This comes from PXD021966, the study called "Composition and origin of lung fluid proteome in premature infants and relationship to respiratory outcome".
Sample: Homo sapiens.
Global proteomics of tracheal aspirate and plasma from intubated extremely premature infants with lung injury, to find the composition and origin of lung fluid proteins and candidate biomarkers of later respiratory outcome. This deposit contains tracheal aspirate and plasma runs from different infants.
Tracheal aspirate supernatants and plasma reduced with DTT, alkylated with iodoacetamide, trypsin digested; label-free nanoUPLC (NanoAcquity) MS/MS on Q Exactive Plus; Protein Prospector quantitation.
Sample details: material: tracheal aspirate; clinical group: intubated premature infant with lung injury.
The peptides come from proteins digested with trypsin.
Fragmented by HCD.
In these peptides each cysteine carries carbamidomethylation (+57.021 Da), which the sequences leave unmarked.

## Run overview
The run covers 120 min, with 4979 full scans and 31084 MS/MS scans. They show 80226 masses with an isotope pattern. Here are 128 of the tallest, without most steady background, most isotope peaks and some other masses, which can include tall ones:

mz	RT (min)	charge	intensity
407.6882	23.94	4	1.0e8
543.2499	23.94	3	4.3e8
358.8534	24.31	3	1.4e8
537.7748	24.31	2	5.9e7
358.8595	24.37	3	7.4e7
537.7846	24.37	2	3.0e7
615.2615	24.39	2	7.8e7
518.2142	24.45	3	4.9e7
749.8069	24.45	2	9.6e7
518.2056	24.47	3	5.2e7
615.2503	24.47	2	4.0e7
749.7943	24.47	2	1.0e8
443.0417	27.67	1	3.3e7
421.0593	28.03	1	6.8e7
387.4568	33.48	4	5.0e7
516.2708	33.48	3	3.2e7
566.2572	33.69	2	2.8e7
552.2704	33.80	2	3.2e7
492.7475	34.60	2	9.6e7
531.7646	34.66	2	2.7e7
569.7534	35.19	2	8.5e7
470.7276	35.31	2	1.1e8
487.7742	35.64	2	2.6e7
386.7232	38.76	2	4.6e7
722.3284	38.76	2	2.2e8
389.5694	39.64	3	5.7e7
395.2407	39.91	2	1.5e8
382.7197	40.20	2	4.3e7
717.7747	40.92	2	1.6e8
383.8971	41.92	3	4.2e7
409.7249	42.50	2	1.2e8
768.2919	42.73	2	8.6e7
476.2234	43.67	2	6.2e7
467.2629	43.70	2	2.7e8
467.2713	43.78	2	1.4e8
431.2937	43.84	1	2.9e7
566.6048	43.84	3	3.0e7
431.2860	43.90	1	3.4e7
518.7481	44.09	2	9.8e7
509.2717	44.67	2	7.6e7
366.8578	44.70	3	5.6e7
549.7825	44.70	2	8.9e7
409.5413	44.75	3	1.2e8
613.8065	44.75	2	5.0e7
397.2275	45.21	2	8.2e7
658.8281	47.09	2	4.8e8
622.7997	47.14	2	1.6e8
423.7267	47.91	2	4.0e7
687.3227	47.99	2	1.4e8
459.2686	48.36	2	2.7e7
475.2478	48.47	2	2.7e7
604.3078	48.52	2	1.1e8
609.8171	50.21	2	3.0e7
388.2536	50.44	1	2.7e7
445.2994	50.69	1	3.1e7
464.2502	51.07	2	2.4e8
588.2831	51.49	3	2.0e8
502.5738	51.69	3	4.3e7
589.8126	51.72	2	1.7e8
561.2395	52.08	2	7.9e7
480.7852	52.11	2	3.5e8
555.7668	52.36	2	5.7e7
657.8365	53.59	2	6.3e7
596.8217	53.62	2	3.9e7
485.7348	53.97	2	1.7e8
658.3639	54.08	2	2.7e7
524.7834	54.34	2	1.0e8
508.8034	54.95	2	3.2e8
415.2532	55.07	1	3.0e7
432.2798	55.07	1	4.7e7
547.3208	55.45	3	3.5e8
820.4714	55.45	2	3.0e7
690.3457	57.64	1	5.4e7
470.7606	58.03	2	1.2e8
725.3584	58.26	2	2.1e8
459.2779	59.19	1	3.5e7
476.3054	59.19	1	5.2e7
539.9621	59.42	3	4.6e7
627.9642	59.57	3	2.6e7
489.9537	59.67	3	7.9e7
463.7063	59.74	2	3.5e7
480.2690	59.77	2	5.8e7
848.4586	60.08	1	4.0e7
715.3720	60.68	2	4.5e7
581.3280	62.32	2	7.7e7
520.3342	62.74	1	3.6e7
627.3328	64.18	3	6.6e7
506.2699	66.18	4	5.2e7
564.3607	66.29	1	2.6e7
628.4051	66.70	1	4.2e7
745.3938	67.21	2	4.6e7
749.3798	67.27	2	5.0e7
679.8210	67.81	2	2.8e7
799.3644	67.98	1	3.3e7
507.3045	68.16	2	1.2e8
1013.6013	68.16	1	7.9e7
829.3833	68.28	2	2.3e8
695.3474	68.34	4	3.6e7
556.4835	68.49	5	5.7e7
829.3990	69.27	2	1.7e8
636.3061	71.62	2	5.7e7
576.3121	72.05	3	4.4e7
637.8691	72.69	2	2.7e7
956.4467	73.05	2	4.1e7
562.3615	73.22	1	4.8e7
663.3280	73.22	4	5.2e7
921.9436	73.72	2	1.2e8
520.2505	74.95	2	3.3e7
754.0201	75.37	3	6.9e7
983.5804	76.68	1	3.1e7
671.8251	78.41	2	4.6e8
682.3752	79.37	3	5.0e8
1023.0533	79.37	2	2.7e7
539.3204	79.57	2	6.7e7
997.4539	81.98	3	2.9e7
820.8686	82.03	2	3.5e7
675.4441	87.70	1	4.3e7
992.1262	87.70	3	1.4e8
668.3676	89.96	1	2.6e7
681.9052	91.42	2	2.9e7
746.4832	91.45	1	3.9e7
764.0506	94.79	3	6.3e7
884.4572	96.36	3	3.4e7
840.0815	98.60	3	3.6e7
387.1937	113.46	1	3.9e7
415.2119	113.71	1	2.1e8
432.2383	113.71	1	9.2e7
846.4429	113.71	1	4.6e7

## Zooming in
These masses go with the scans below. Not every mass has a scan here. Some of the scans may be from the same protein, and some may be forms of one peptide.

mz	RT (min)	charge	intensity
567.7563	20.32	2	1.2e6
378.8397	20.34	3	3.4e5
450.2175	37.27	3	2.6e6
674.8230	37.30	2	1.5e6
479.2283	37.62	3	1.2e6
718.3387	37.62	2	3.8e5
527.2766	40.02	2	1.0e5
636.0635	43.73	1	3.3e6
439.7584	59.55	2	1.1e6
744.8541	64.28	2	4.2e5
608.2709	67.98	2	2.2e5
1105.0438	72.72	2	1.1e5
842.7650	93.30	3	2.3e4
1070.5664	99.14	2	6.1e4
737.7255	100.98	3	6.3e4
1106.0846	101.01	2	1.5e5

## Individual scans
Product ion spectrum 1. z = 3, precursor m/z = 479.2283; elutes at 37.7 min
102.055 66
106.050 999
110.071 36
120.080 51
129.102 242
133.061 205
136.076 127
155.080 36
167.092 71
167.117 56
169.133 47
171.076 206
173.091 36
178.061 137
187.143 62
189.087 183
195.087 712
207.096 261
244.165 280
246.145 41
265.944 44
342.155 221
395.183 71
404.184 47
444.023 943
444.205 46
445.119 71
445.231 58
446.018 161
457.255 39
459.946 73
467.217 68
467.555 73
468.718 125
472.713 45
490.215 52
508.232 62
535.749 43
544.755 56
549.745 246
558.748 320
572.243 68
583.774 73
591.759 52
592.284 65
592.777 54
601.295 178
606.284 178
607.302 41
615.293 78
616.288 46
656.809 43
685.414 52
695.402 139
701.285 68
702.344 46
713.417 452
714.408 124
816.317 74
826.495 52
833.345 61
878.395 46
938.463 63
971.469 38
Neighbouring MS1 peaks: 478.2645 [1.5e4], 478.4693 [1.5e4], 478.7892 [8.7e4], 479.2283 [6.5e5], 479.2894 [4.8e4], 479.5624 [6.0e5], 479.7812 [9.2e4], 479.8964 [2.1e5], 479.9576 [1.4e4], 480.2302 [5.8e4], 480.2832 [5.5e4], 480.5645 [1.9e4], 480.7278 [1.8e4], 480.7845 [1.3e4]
Peptide call: GHFTEEDKATITS
Confidence: confident
Source protein: Hemoglobin subunit gamma-2 (HBG2, P69892) (or a close relative)
Matched peaks: y1 (106.050), y2 (207.096), b2 (195.087), b3 (342.155), b5 (572.243), b6 (701.285), b7 (816.317), b8 2+ (472.713), b9 2+ (508.232), b10 2+ (558.748), b11 2+ (615.293), y2-H2O (189.087), b10-H2O 2+ (549.745), b11-H2O 2+ (606.284), b12-H2O 2+ (656.809), a2 (167.092), internal AT-H2O (155.080), internal AT (173.091), internal EDKA (444.205), E immonium (102.055), H immonium (110.071), F immonium (120.080)

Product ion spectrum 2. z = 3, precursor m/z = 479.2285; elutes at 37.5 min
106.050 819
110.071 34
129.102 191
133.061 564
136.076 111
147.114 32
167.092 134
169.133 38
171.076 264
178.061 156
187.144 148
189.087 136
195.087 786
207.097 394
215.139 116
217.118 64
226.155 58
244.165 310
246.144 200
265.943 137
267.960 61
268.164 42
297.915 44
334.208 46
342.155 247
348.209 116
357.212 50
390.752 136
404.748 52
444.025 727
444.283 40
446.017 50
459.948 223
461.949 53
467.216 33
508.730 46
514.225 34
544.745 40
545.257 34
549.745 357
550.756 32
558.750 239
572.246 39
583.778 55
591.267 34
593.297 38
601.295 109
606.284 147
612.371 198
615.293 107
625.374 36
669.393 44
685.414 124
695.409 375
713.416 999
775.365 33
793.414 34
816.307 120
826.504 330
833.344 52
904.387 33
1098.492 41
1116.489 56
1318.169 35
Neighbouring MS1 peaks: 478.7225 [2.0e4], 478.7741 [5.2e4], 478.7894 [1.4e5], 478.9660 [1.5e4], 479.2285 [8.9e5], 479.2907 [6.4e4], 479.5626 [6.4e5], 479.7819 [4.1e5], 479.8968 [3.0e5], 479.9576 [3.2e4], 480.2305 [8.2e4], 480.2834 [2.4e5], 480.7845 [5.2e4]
Same precursor as scan 1 and at about the same time. Shared peaks include that scan's b2, b3, b5, b7, b10 2+, b11 2+, y1 and y2.
Peptide call: GHFTEEDKATITS
Confidence: confident
Source protein: Hemoglobin subunit gamma-2 (HBG2, P69892) (or a close relative)
Matched peaks: y1 (106.050), y2 (207.097), b2 (195.087), b3 (342.155), b5 (572.246), b7 (816.307), b10 (1116.489), b10 2+ (558.750), b11 2+ (615.293), y2-H2O (189.087), b10-H2O (1098.492), b10-H2O 2+ (549.745), b11-H2O 2+ (606.284), a2 (167.092), H immonium (110.071)

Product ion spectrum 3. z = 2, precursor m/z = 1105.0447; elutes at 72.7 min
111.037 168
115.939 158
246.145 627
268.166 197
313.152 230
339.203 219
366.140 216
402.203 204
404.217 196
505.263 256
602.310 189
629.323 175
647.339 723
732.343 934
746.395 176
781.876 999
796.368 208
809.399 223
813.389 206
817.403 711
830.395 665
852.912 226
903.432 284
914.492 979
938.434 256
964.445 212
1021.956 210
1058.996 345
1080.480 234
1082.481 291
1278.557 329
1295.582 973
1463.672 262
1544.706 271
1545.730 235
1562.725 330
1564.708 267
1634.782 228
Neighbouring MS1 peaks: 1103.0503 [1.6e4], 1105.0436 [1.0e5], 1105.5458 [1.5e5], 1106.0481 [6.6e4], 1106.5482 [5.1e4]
Peptide call: VSAGNGGSSLSYTNPAVAATSANL
Confidence: fairly confident
Source protein: Mucin-1 (MUC1, P15941)
Matched peaks: y2 (246.145), y4 (404.217), y5 (505.263), y7 (647.339), y8 (746.395), y10 (914.492), b10 (830.395), b12 (1080.480), b14 (1295.582), b16 (1463.672), b17 (1562.725), y7-H2O (629.323), b10-NH3 (813.389), b14-NH3 (1278.557), b17-H2O (1544.706), b17-NH3 (1545.730), internal PAV (268.166), internal TNP (313.152), internal PAVA (339.203)

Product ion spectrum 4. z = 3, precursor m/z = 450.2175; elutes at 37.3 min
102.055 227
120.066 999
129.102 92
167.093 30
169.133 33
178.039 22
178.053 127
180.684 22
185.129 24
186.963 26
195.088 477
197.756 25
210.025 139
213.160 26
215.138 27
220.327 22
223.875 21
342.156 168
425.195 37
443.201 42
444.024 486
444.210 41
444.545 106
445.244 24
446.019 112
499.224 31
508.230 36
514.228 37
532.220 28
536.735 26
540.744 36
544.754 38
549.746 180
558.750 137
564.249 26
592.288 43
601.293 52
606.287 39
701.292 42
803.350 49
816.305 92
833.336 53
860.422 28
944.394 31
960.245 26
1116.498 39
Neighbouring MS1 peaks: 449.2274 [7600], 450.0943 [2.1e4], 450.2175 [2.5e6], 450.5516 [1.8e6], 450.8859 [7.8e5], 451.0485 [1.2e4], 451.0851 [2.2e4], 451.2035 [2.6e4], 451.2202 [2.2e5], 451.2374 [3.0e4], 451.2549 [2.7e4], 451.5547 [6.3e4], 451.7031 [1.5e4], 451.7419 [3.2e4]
Against scan 1, the neutral mass is about 87.03 Da lighter. The peaks in common include that scan's b2, b3, b6, b7, b9 2+ and b10 2+. Moved by the same mass: that scan's y2 to 120.066 (y1 here).
Peptide call: GHFTEEDKATIT
Confidence: confident
Source protein: Hemoglobin subunit gamma-2 (HBG2, P69892) (or a close relative)
Matched peaks: y1 (120.066), b2 (195.088), b3 (342.156), b4 (443.201), b6 (701.292), b7 (816.305), b8 (944.394), b9 2+ (508.230), b10 (1116.498), b10 2+ (558.750), y1-H2O (102.055), y2-H2O (215.138), b4-H2O (425.195), b9-H2O 2+ (499.224), b10-H2O 2+ (549.746), b11-H2O 2+ (606.287), a2 (167.093), parent-H2O 3+ (444.210), parent-NH3 3+ (444.545)

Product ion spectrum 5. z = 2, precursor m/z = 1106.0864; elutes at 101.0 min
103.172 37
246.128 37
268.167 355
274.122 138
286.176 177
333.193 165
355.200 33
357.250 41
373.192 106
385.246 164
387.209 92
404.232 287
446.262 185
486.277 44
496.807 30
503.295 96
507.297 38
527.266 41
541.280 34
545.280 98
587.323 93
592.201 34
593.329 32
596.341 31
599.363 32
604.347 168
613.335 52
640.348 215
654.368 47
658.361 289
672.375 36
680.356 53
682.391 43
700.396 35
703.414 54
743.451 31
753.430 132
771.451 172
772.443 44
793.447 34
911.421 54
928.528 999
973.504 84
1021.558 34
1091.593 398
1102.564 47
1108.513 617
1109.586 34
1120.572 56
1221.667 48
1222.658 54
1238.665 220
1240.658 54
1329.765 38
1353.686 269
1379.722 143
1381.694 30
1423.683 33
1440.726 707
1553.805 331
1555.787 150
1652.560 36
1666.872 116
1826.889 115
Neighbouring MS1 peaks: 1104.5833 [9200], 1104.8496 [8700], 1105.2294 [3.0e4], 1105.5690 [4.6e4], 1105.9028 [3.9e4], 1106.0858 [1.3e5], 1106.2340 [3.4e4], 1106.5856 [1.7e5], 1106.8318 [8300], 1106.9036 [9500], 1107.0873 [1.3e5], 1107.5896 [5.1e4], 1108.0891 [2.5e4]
Peptide call: ATLVCLISDFYPGAVTVAWK
Confidence: confident
Source protein: Immunoglobulin lambda-1 light chain (P0DOX8) (or a close relative)
Matched peaks: y2 (333.193), y3 (404.232), y4 (503.295), y5 (604.347), y6 (703.414), y9 (928.528), y10 (1091.593), y11 (1238.665), y12 (1353.686), y13 (1440.726), y14 (1553.805), y15 (1666.872), b3 (286.176), b4 (385.246), b5 (545.280), b6 (658.361), b7 (771.451), b9 (973.504), b10 (1120.572), y3-NH3 (387.209), y4-NH3 (486.277), y5-NH3 (587.323), y13-NH3 (1423.683), b3-H2O (268.167), b5-H2O (527.266), b6-H2O (640.348), b7-H2O (753.430), b10-H2O (1102.564), a4 (357.250), a7 (743.451), internal CL-CO (246.128), internal CL (274.122), internal LVC (373.192)

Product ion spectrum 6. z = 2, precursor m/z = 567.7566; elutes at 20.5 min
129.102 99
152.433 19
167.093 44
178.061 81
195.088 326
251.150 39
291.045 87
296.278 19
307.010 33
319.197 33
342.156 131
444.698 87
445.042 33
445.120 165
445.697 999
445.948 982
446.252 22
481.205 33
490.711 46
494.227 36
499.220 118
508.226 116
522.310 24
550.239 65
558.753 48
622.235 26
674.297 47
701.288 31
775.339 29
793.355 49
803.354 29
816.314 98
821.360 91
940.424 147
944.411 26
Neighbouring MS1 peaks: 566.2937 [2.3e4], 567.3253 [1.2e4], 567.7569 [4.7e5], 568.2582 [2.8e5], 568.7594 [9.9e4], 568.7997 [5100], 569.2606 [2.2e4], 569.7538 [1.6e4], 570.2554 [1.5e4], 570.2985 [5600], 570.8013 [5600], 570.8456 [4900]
Against scan 4, the neutral mass is about 214.13 Da lighter. The peaks in common include scan 4's b2, b3, b6, b7, b8 and b9 2+.
Peptide call: GHFTEEDKAT
Confidence: confident
Source protein: Hemoglobin subunit gamma-2 (HBG2, P69892) (or a close relative)
Matched peaks: y3 (319.197), y7 (793.355), y8 (940.424), b2 (195.088), b3 (342.156), b6 (701.288), b7 (816.314), b8 (944.411), b9 2+ (508.226), y6-H2O (674.297), y7-H2O (775.339), b9-H2O 2+ (499.220), a2 (167.093), parent-H2O 2+ (558.753)

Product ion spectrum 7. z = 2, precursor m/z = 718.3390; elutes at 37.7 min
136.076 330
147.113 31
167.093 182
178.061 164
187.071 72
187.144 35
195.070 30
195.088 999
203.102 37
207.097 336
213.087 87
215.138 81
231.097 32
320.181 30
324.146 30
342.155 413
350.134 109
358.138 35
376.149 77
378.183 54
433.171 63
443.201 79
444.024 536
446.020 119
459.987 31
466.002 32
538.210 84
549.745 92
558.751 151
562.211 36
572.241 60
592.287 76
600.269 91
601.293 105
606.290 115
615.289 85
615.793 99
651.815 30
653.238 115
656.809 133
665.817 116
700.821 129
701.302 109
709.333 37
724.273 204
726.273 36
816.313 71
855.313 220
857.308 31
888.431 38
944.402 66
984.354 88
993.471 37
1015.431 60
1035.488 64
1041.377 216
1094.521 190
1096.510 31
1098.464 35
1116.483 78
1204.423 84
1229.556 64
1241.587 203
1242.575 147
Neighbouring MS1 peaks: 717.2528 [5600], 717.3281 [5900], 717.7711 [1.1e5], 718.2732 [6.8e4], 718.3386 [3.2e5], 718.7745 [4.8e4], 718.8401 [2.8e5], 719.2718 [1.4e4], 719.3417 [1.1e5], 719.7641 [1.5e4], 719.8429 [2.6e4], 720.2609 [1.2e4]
Same neutral mass as scan 2, in a different charge state and at about the same time. Recurring here: scan 2's b2, b3, b5, b7, b10, b10 2+, b11 2+ and y2.
Peptide call: GHFTEEDKATITS
Confidence: confident
Source protein: Hemoglobin subunit gamma-2 (HBG2, P69892) (or a close relative)
Matched peaks: y2 (207.097), y3 (320.181), y9 (993.471), y10 (1094.521), y11 (1241.587), b2 (195.088), b3 (342.155), b4 (443.201), b5 (572.241), b7 (816.313), b8 (944.402), b9 (1015.431), b10 (1116.483), b10 2+ (558.751), b11 2+ (615.289), b12 2+ (665.817), b3-H2O (324.146), b10-H2O 2+ (549.745), b11-H2O 2+ (606.290), b12-H2O 2+ (656.809), a2 (167.093), parent-H2O 2+ (709.333), internal TI-CO (187.144), internal TE-CO (203.102), internal TE-H2O (213.087), internal TI (215.138), internal TE (231.097), b11 2+ isotope (615.793)

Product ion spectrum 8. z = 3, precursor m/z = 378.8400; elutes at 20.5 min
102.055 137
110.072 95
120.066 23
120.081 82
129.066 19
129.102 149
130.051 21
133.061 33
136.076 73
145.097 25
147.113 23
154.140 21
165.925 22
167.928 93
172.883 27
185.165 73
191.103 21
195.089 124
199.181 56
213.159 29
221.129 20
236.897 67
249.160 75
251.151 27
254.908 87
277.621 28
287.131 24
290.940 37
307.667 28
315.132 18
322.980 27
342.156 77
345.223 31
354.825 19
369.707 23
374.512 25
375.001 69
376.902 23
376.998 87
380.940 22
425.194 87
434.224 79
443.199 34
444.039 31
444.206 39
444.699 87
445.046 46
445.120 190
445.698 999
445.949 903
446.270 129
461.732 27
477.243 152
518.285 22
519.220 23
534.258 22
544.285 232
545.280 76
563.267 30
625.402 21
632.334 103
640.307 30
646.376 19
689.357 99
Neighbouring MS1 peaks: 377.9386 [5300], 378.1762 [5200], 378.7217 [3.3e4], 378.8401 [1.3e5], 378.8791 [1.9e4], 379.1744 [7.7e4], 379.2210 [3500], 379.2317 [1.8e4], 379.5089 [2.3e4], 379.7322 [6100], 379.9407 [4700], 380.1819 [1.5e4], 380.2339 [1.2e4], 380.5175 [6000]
Relative to scan 4, the neutral mass is about 214.13 Da lighter. Recurring here: scan 4's b2, b3, b4 and y1.
Peptide call: GHFTEEDKAT
Confidence: fairly confident
Source protein: Hemoglobin subunit gamma-2 (HBG2, P69892) (or a close relative)
Matched peaks: y1 (120.066), y2 (191.103), y4 (434.224), y5 (563.267), b2 (195.089), b3 (342.156), b4 (443.199), y1-H2O (102.055), b4-H2O (425.194), b5-H2O 2+ (277.621), H immonium (110.072), F immonium (120.081)

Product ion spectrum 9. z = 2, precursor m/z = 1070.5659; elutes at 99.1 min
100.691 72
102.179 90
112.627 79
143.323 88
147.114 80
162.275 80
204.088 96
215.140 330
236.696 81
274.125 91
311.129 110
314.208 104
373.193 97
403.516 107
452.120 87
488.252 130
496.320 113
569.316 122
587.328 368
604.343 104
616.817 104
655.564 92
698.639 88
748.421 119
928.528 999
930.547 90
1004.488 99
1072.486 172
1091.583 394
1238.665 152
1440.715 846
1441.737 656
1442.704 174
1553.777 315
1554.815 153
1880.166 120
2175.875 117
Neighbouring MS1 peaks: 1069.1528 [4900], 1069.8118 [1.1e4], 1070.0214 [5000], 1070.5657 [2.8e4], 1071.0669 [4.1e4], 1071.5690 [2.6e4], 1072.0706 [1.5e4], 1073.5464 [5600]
Relative to scan 5, the neutral mass is about 71.04 Da lighter. Shared peaks include scan 5's y5, y9, y10, y11, y13 and y14. Shifted by that mass: that scan's b3 to 215.140 (b2 here), b4 to 314.208 (b3 here), b6 to 587.328 (b5 here).
Peptide call: TLVCLISDFYPGAVTVAWK
Confidence: confident
Source protein: Immunoglobulin lambda-1 light chain (P0DOX8) (or a close relative)
Matched peaks: y1 (147.114), y5 (604.343), y9 (928.528), y10 (1091.583), y11 (1238.665), y13 (1440.715), y14 (1553.777), b2 (215.140), b3 (314.208), b5 (587.328), b5-H2O (569.316), internal CL (274.125), internal LVC (373.193)

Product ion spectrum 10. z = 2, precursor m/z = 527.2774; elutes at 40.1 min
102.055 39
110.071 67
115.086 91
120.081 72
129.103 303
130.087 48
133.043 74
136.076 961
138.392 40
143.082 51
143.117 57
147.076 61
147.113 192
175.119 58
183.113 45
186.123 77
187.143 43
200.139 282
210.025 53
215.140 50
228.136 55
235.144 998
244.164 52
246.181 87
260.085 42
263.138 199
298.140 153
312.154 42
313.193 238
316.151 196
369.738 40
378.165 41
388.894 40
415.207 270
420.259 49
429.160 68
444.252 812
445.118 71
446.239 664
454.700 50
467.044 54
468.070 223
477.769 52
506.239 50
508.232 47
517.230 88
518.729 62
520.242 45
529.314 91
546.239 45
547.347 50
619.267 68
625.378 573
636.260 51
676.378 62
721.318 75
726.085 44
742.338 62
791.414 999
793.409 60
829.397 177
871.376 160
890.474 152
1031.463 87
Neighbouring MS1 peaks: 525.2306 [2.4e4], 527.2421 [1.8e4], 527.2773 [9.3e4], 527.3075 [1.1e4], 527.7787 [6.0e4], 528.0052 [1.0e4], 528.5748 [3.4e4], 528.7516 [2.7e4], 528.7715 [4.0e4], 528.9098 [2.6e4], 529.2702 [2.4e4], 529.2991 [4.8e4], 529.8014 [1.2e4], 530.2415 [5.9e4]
Peptide call: YVDETTVVK
Confidence: confident
Source protein: Corticosteroid-binding globulin (SERPINA6, P08185)
Matched peaks: y1 (147.113), y2 (246.181), y5 (547.347), y6 (676.378), y7 (791.414), y8 (890.474), b2 (263.138), b3 (378.165), y1-H2O (129.103), y1-NH3 (130.087), y4-NH3 2+ (215.140), a2 (235.144), E immonium (102.055), Y immonium (136.076)

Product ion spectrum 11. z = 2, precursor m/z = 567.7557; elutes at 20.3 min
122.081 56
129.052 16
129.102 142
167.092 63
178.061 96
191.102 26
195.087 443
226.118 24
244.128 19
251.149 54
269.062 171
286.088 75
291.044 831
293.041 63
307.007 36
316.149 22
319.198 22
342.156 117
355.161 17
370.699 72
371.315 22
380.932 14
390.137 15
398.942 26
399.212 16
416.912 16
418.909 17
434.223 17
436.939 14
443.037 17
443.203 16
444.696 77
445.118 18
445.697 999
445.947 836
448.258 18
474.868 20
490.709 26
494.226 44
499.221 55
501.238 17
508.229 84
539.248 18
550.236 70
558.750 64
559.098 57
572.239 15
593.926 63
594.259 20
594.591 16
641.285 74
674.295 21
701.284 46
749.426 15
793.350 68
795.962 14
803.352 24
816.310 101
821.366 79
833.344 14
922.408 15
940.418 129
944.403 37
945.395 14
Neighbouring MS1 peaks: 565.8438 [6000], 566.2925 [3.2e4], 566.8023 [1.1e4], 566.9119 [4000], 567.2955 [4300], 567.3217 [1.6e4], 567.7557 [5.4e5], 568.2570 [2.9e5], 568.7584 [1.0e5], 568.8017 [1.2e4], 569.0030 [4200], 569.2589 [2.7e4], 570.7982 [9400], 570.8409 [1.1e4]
Same neutral mass as scan 8, in a different charge state and at about the same time. Recurring here: that scan's b2, b3, b4, y2 and y4.
Peptide call: GHFTEEDKAT
Confidence: confident
Source protein: Hemoglobin subunit gamma-2 (HBG2, P69892) (or a close relative)
Matched peaks: y2 (191.102), y3 (319.198), y4 (434.223), y7 (793.350), y8 (940.418), y9 2+ (539.248), b2 (195.087), b3 (342.156), b4 (443.203), b5 (572.239), b6 (701.284), b7 (816.310), b8 (944.403), b9 2+ (508.229), y6-H2O (674.295), y8-H2O (922.408), b9-H2O 2+ (499.221), a2 (167.092), parent-H2O 2+ (558.750)

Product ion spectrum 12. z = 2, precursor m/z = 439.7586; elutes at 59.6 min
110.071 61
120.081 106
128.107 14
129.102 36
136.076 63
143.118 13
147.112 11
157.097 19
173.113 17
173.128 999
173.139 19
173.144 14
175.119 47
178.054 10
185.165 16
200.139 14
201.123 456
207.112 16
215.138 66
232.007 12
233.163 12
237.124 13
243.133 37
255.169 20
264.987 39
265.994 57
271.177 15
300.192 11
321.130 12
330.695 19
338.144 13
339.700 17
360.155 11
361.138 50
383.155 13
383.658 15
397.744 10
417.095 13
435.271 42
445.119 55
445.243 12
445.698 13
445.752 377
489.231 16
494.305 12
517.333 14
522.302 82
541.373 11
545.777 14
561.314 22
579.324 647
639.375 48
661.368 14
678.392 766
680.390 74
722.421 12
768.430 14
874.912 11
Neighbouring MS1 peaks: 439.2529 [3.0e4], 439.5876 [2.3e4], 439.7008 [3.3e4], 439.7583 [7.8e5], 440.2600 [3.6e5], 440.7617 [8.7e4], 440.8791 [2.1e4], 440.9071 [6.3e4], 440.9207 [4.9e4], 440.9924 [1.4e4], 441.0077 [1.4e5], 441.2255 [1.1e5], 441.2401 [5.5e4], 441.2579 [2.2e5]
Peptide call: SLVGSFIR
Confidence: confident
Source protein: Glutathione S-transferase omega-1 (GSTO1, P78417)
Matched peaks: y1 (175.119), y3 (435.271), y4 (522.302), y5 (579.324), y6 (678.392), y6 2+ (339.700), b2 (201.123), b3 (300.192), y2-NH3 (271.177), y5-H2O (561.314), y6-NH3 (661.368), y6-H2O 2+ (330.695), a2 (173.128), internal VG-CO (129.102), internal VG (157.097), F immonium (120.081)

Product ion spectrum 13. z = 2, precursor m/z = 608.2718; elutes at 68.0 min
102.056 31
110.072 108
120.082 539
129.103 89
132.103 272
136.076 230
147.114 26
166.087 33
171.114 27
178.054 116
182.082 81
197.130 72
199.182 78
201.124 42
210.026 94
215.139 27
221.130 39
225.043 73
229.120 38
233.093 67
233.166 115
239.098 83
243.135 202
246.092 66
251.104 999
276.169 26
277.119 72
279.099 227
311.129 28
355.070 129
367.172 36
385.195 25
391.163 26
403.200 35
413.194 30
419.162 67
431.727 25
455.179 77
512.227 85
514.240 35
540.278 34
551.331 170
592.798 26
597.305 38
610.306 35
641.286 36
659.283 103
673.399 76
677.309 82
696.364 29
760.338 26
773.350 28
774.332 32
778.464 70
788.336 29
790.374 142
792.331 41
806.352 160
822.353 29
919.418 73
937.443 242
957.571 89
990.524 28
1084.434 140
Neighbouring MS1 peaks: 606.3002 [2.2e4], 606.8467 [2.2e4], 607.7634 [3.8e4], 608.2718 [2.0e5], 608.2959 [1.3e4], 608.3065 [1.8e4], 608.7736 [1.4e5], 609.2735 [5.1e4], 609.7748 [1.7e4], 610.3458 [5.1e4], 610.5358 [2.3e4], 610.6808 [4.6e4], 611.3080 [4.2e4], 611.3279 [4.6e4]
Peptide call: DYFGAHTYEL
Confidence: tentative
Source protein: 6-phosphogluconate dehydrogenase, decarboxylating (PGD, P52209), if the peptide is right
Matched peaks: y1 (132.103), y7 (790.374), y8 (937.443), b2 (279.099), b7 (792.331), b9 (1084.434), y2-H2O (243.135), b7-H2O (774.332), a2 (251.104), internal GAHT (367.172), internal FGAH (413.194), E immonium (102.056), H immonium (110.072), F immonium (120.082), Y immonium (136.076)

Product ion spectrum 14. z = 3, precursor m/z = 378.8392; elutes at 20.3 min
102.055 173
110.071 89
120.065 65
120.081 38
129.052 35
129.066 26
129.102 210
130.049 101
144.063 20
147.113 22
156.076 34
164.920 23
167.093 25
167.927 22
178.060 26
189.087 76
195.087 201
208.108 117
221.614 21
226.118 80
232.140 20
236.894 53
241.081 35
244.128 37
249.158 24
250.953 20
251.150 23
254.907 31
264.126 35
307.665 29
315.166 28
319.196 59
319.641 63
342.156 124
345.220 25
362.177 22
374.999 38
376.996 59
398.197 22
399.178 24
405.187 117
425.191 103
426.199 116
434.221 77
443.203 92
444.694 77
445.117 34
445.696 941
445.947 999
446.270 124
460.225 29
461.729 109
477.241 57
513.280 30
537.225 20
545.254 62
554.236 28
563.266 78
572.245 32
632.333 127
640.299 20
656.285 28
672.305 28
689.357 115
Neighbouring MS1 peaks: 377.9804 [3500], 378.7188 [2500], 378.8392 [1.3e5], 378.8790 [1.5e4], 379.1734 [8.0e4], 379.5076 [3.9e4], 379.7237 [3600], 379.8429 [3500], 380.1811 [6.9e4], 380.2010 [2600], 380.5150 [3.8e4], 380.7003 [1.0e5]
The same neutral mass as scan 11, at another charge and at about the same time. Shared peaks include scan 11's b2, b3, b4, b5, y3 and y4.
Peptide call: GHFTEEDKAT
Confidence: confident
Source protein: Hemoglobin subunit gamma-2 (HBG2, P69892) (or a close relative)
Matched peaks: y1 (120.065), y3 (319.196), y4 (434.221), y5 (563.266), b2 (195.087), b3 (342.156), b4 (443.203), b5 (572.245), y1-H2O (102.055), y5-H2O (545.254), b4-H2O (425.191), b5-H2O (554.236), a2 (167.093), internal DKA (315.166), H immonium (110.071), F immonium (120.081)

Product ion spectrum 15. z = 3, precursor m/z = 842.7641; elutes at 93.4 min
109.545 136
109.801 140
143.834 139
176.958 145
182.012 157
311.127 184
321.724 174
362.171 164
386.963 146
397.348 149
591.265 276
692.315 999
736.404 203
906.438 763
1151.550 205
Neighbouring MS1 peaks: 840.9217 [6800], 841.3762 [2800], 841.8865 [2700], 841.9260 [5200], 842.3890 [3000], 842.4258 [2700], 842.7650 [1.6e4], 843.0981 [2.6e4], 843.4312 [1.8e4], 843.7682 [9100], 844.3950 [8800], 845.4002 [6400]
Peptide call: LEPPWINVLQEDSVTLTCQGAR
Confidence: tentative
Source protein: Low affinity immunoglobulin gamma Fc region receptor II-a (FCGR2A, P12318), if the peptide is right
Matched peaks: y5 (591.265), y6 (692.315), y8 (906.438), b6 (736.404)

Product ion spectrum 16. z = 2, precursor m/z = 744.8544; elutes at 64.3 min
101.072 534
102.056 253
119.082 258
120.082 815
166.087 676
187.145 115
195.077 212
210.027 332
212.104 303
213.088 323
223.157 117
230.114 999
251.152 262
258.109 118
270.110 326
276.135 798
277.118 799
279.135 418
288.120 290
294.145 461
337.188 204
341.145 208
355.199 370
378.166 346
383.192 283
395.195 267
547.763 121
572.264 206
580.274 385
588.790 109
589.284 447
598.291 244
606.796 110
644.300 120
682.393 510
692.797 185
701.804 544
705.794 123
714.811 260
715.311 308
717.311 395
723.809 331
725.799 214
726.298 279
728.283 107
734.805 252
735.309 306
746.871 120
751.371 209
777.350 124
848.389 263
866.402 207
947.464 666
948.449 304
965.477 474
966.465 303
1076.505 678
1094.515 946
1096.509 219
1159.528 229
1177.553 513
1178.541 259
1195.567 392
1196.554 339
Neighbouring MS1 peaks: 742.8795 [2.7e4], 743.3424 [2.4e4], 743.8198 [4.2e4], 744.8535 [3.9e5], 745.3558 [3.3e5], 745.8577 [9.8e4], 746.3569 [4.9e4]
Peptide call: EGTINVHDVETQF
Confidence: confident
Source protein: Mucin-1 (MUC1, P15941)
Matched peaks: y1 (166.087), y2 (294.145), y3 (395.195), b3 (288.120), b7 (751.371), b8 (866.402), b9 (965.477), b10 (1094.515), b10 2+ (547.763), b11 (1195.567), b11 2+ (598.291), y2-H2O (276.135), y2-NH3 (277.118), y3-NH3 (378.166), b3-H2O (270.110), b4-H2O (383.192), b8-H2O (848.389), b9-H2O (947.464), b9-NH3 (948.449), b10-H2O (1076.505), b11-H2O (1177.553), b11-NH3 (1178.541), b11-H2O 2+ (589.284), a1 (102.056), internal TQ-H2O (212.104), internal TQ (230.114), Q immonium (101.072), F immonium (120.082)

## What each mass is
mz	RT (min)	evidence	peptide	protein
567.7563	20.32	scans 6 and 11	GHFTEEDKAT	HBG2 (or a close relative)
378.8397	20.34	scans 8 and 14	GHFTEEDKAT	HBG2 (or a close relative)
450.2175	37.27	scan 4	GHFTEEDKATIT	HBG2 (or a close relative)
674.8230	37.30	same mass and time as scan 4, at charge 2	GHFTEEDKATIT	HBG2 (or a close relative)
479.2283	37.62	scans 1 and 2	GHFTEEDKATITS	HBG2 (or a close relative)
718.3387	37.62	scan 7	GHFTEEDKATITS	HBG2 (or a close relative)
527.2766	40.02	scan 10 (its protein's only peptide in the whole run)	YVDETTVVK	SERPINA6 (rests on one peptide)
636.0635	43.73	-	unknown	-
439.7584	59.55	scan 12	SLVGSFIR	GSTO1
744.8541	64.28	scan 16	EGTINVHDVETQF	MUC1
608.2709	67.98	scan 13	DYFGAHTYEL (uncertain)	PGD, if the peptide is right
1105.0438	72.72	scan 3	VSAGNGGSSLSYTNPAVAATSANL	MUC1
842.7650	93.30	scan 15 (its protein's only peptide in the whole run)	LEPPWINVLQEDSVTLTCQGAR (uncertain)	FCGR2A, if the peptide is right (rests on one peptide)
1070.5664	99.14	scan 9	TLVCLISDFYPGAVTVAWK	Immunoglobulin lambda-1 light chain (P0DOX8) (or a close relative)
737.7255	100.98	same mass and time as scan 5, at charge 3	ATLVCLISDFYPGAVTVAWK	Immunoglobulin lambda-1 light chain (P0DOX8) (or a close relative)
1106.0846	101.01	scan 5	ATLVCLISDFYPGAVTVAWK	Immunoglobulin lambda-1 light chain (P0DOX8) (or a close relative)

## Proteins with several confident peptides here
- Scans 1, 2, 4, 6, 7, 8, 11 and 14: 3 peptides of Hemoglobin subunit gamma-2 (HBG2, P69892). These scans cover residues 2-14 of its 147 residues. Each could also come from a close relative.
- Scans 3 and 16: 2 peptides of Mucin-1 (MUC1, P15941). These scans cover residues 1109-1121 and 1232-1255 of its 1255 residues.
- Scans 5 and 9: 2 peptides of Immunoglobulin lambda-1 light chain (P0DOX8). These scans cover residues 134-153 of its 216 residues. Each could also come from a close relative.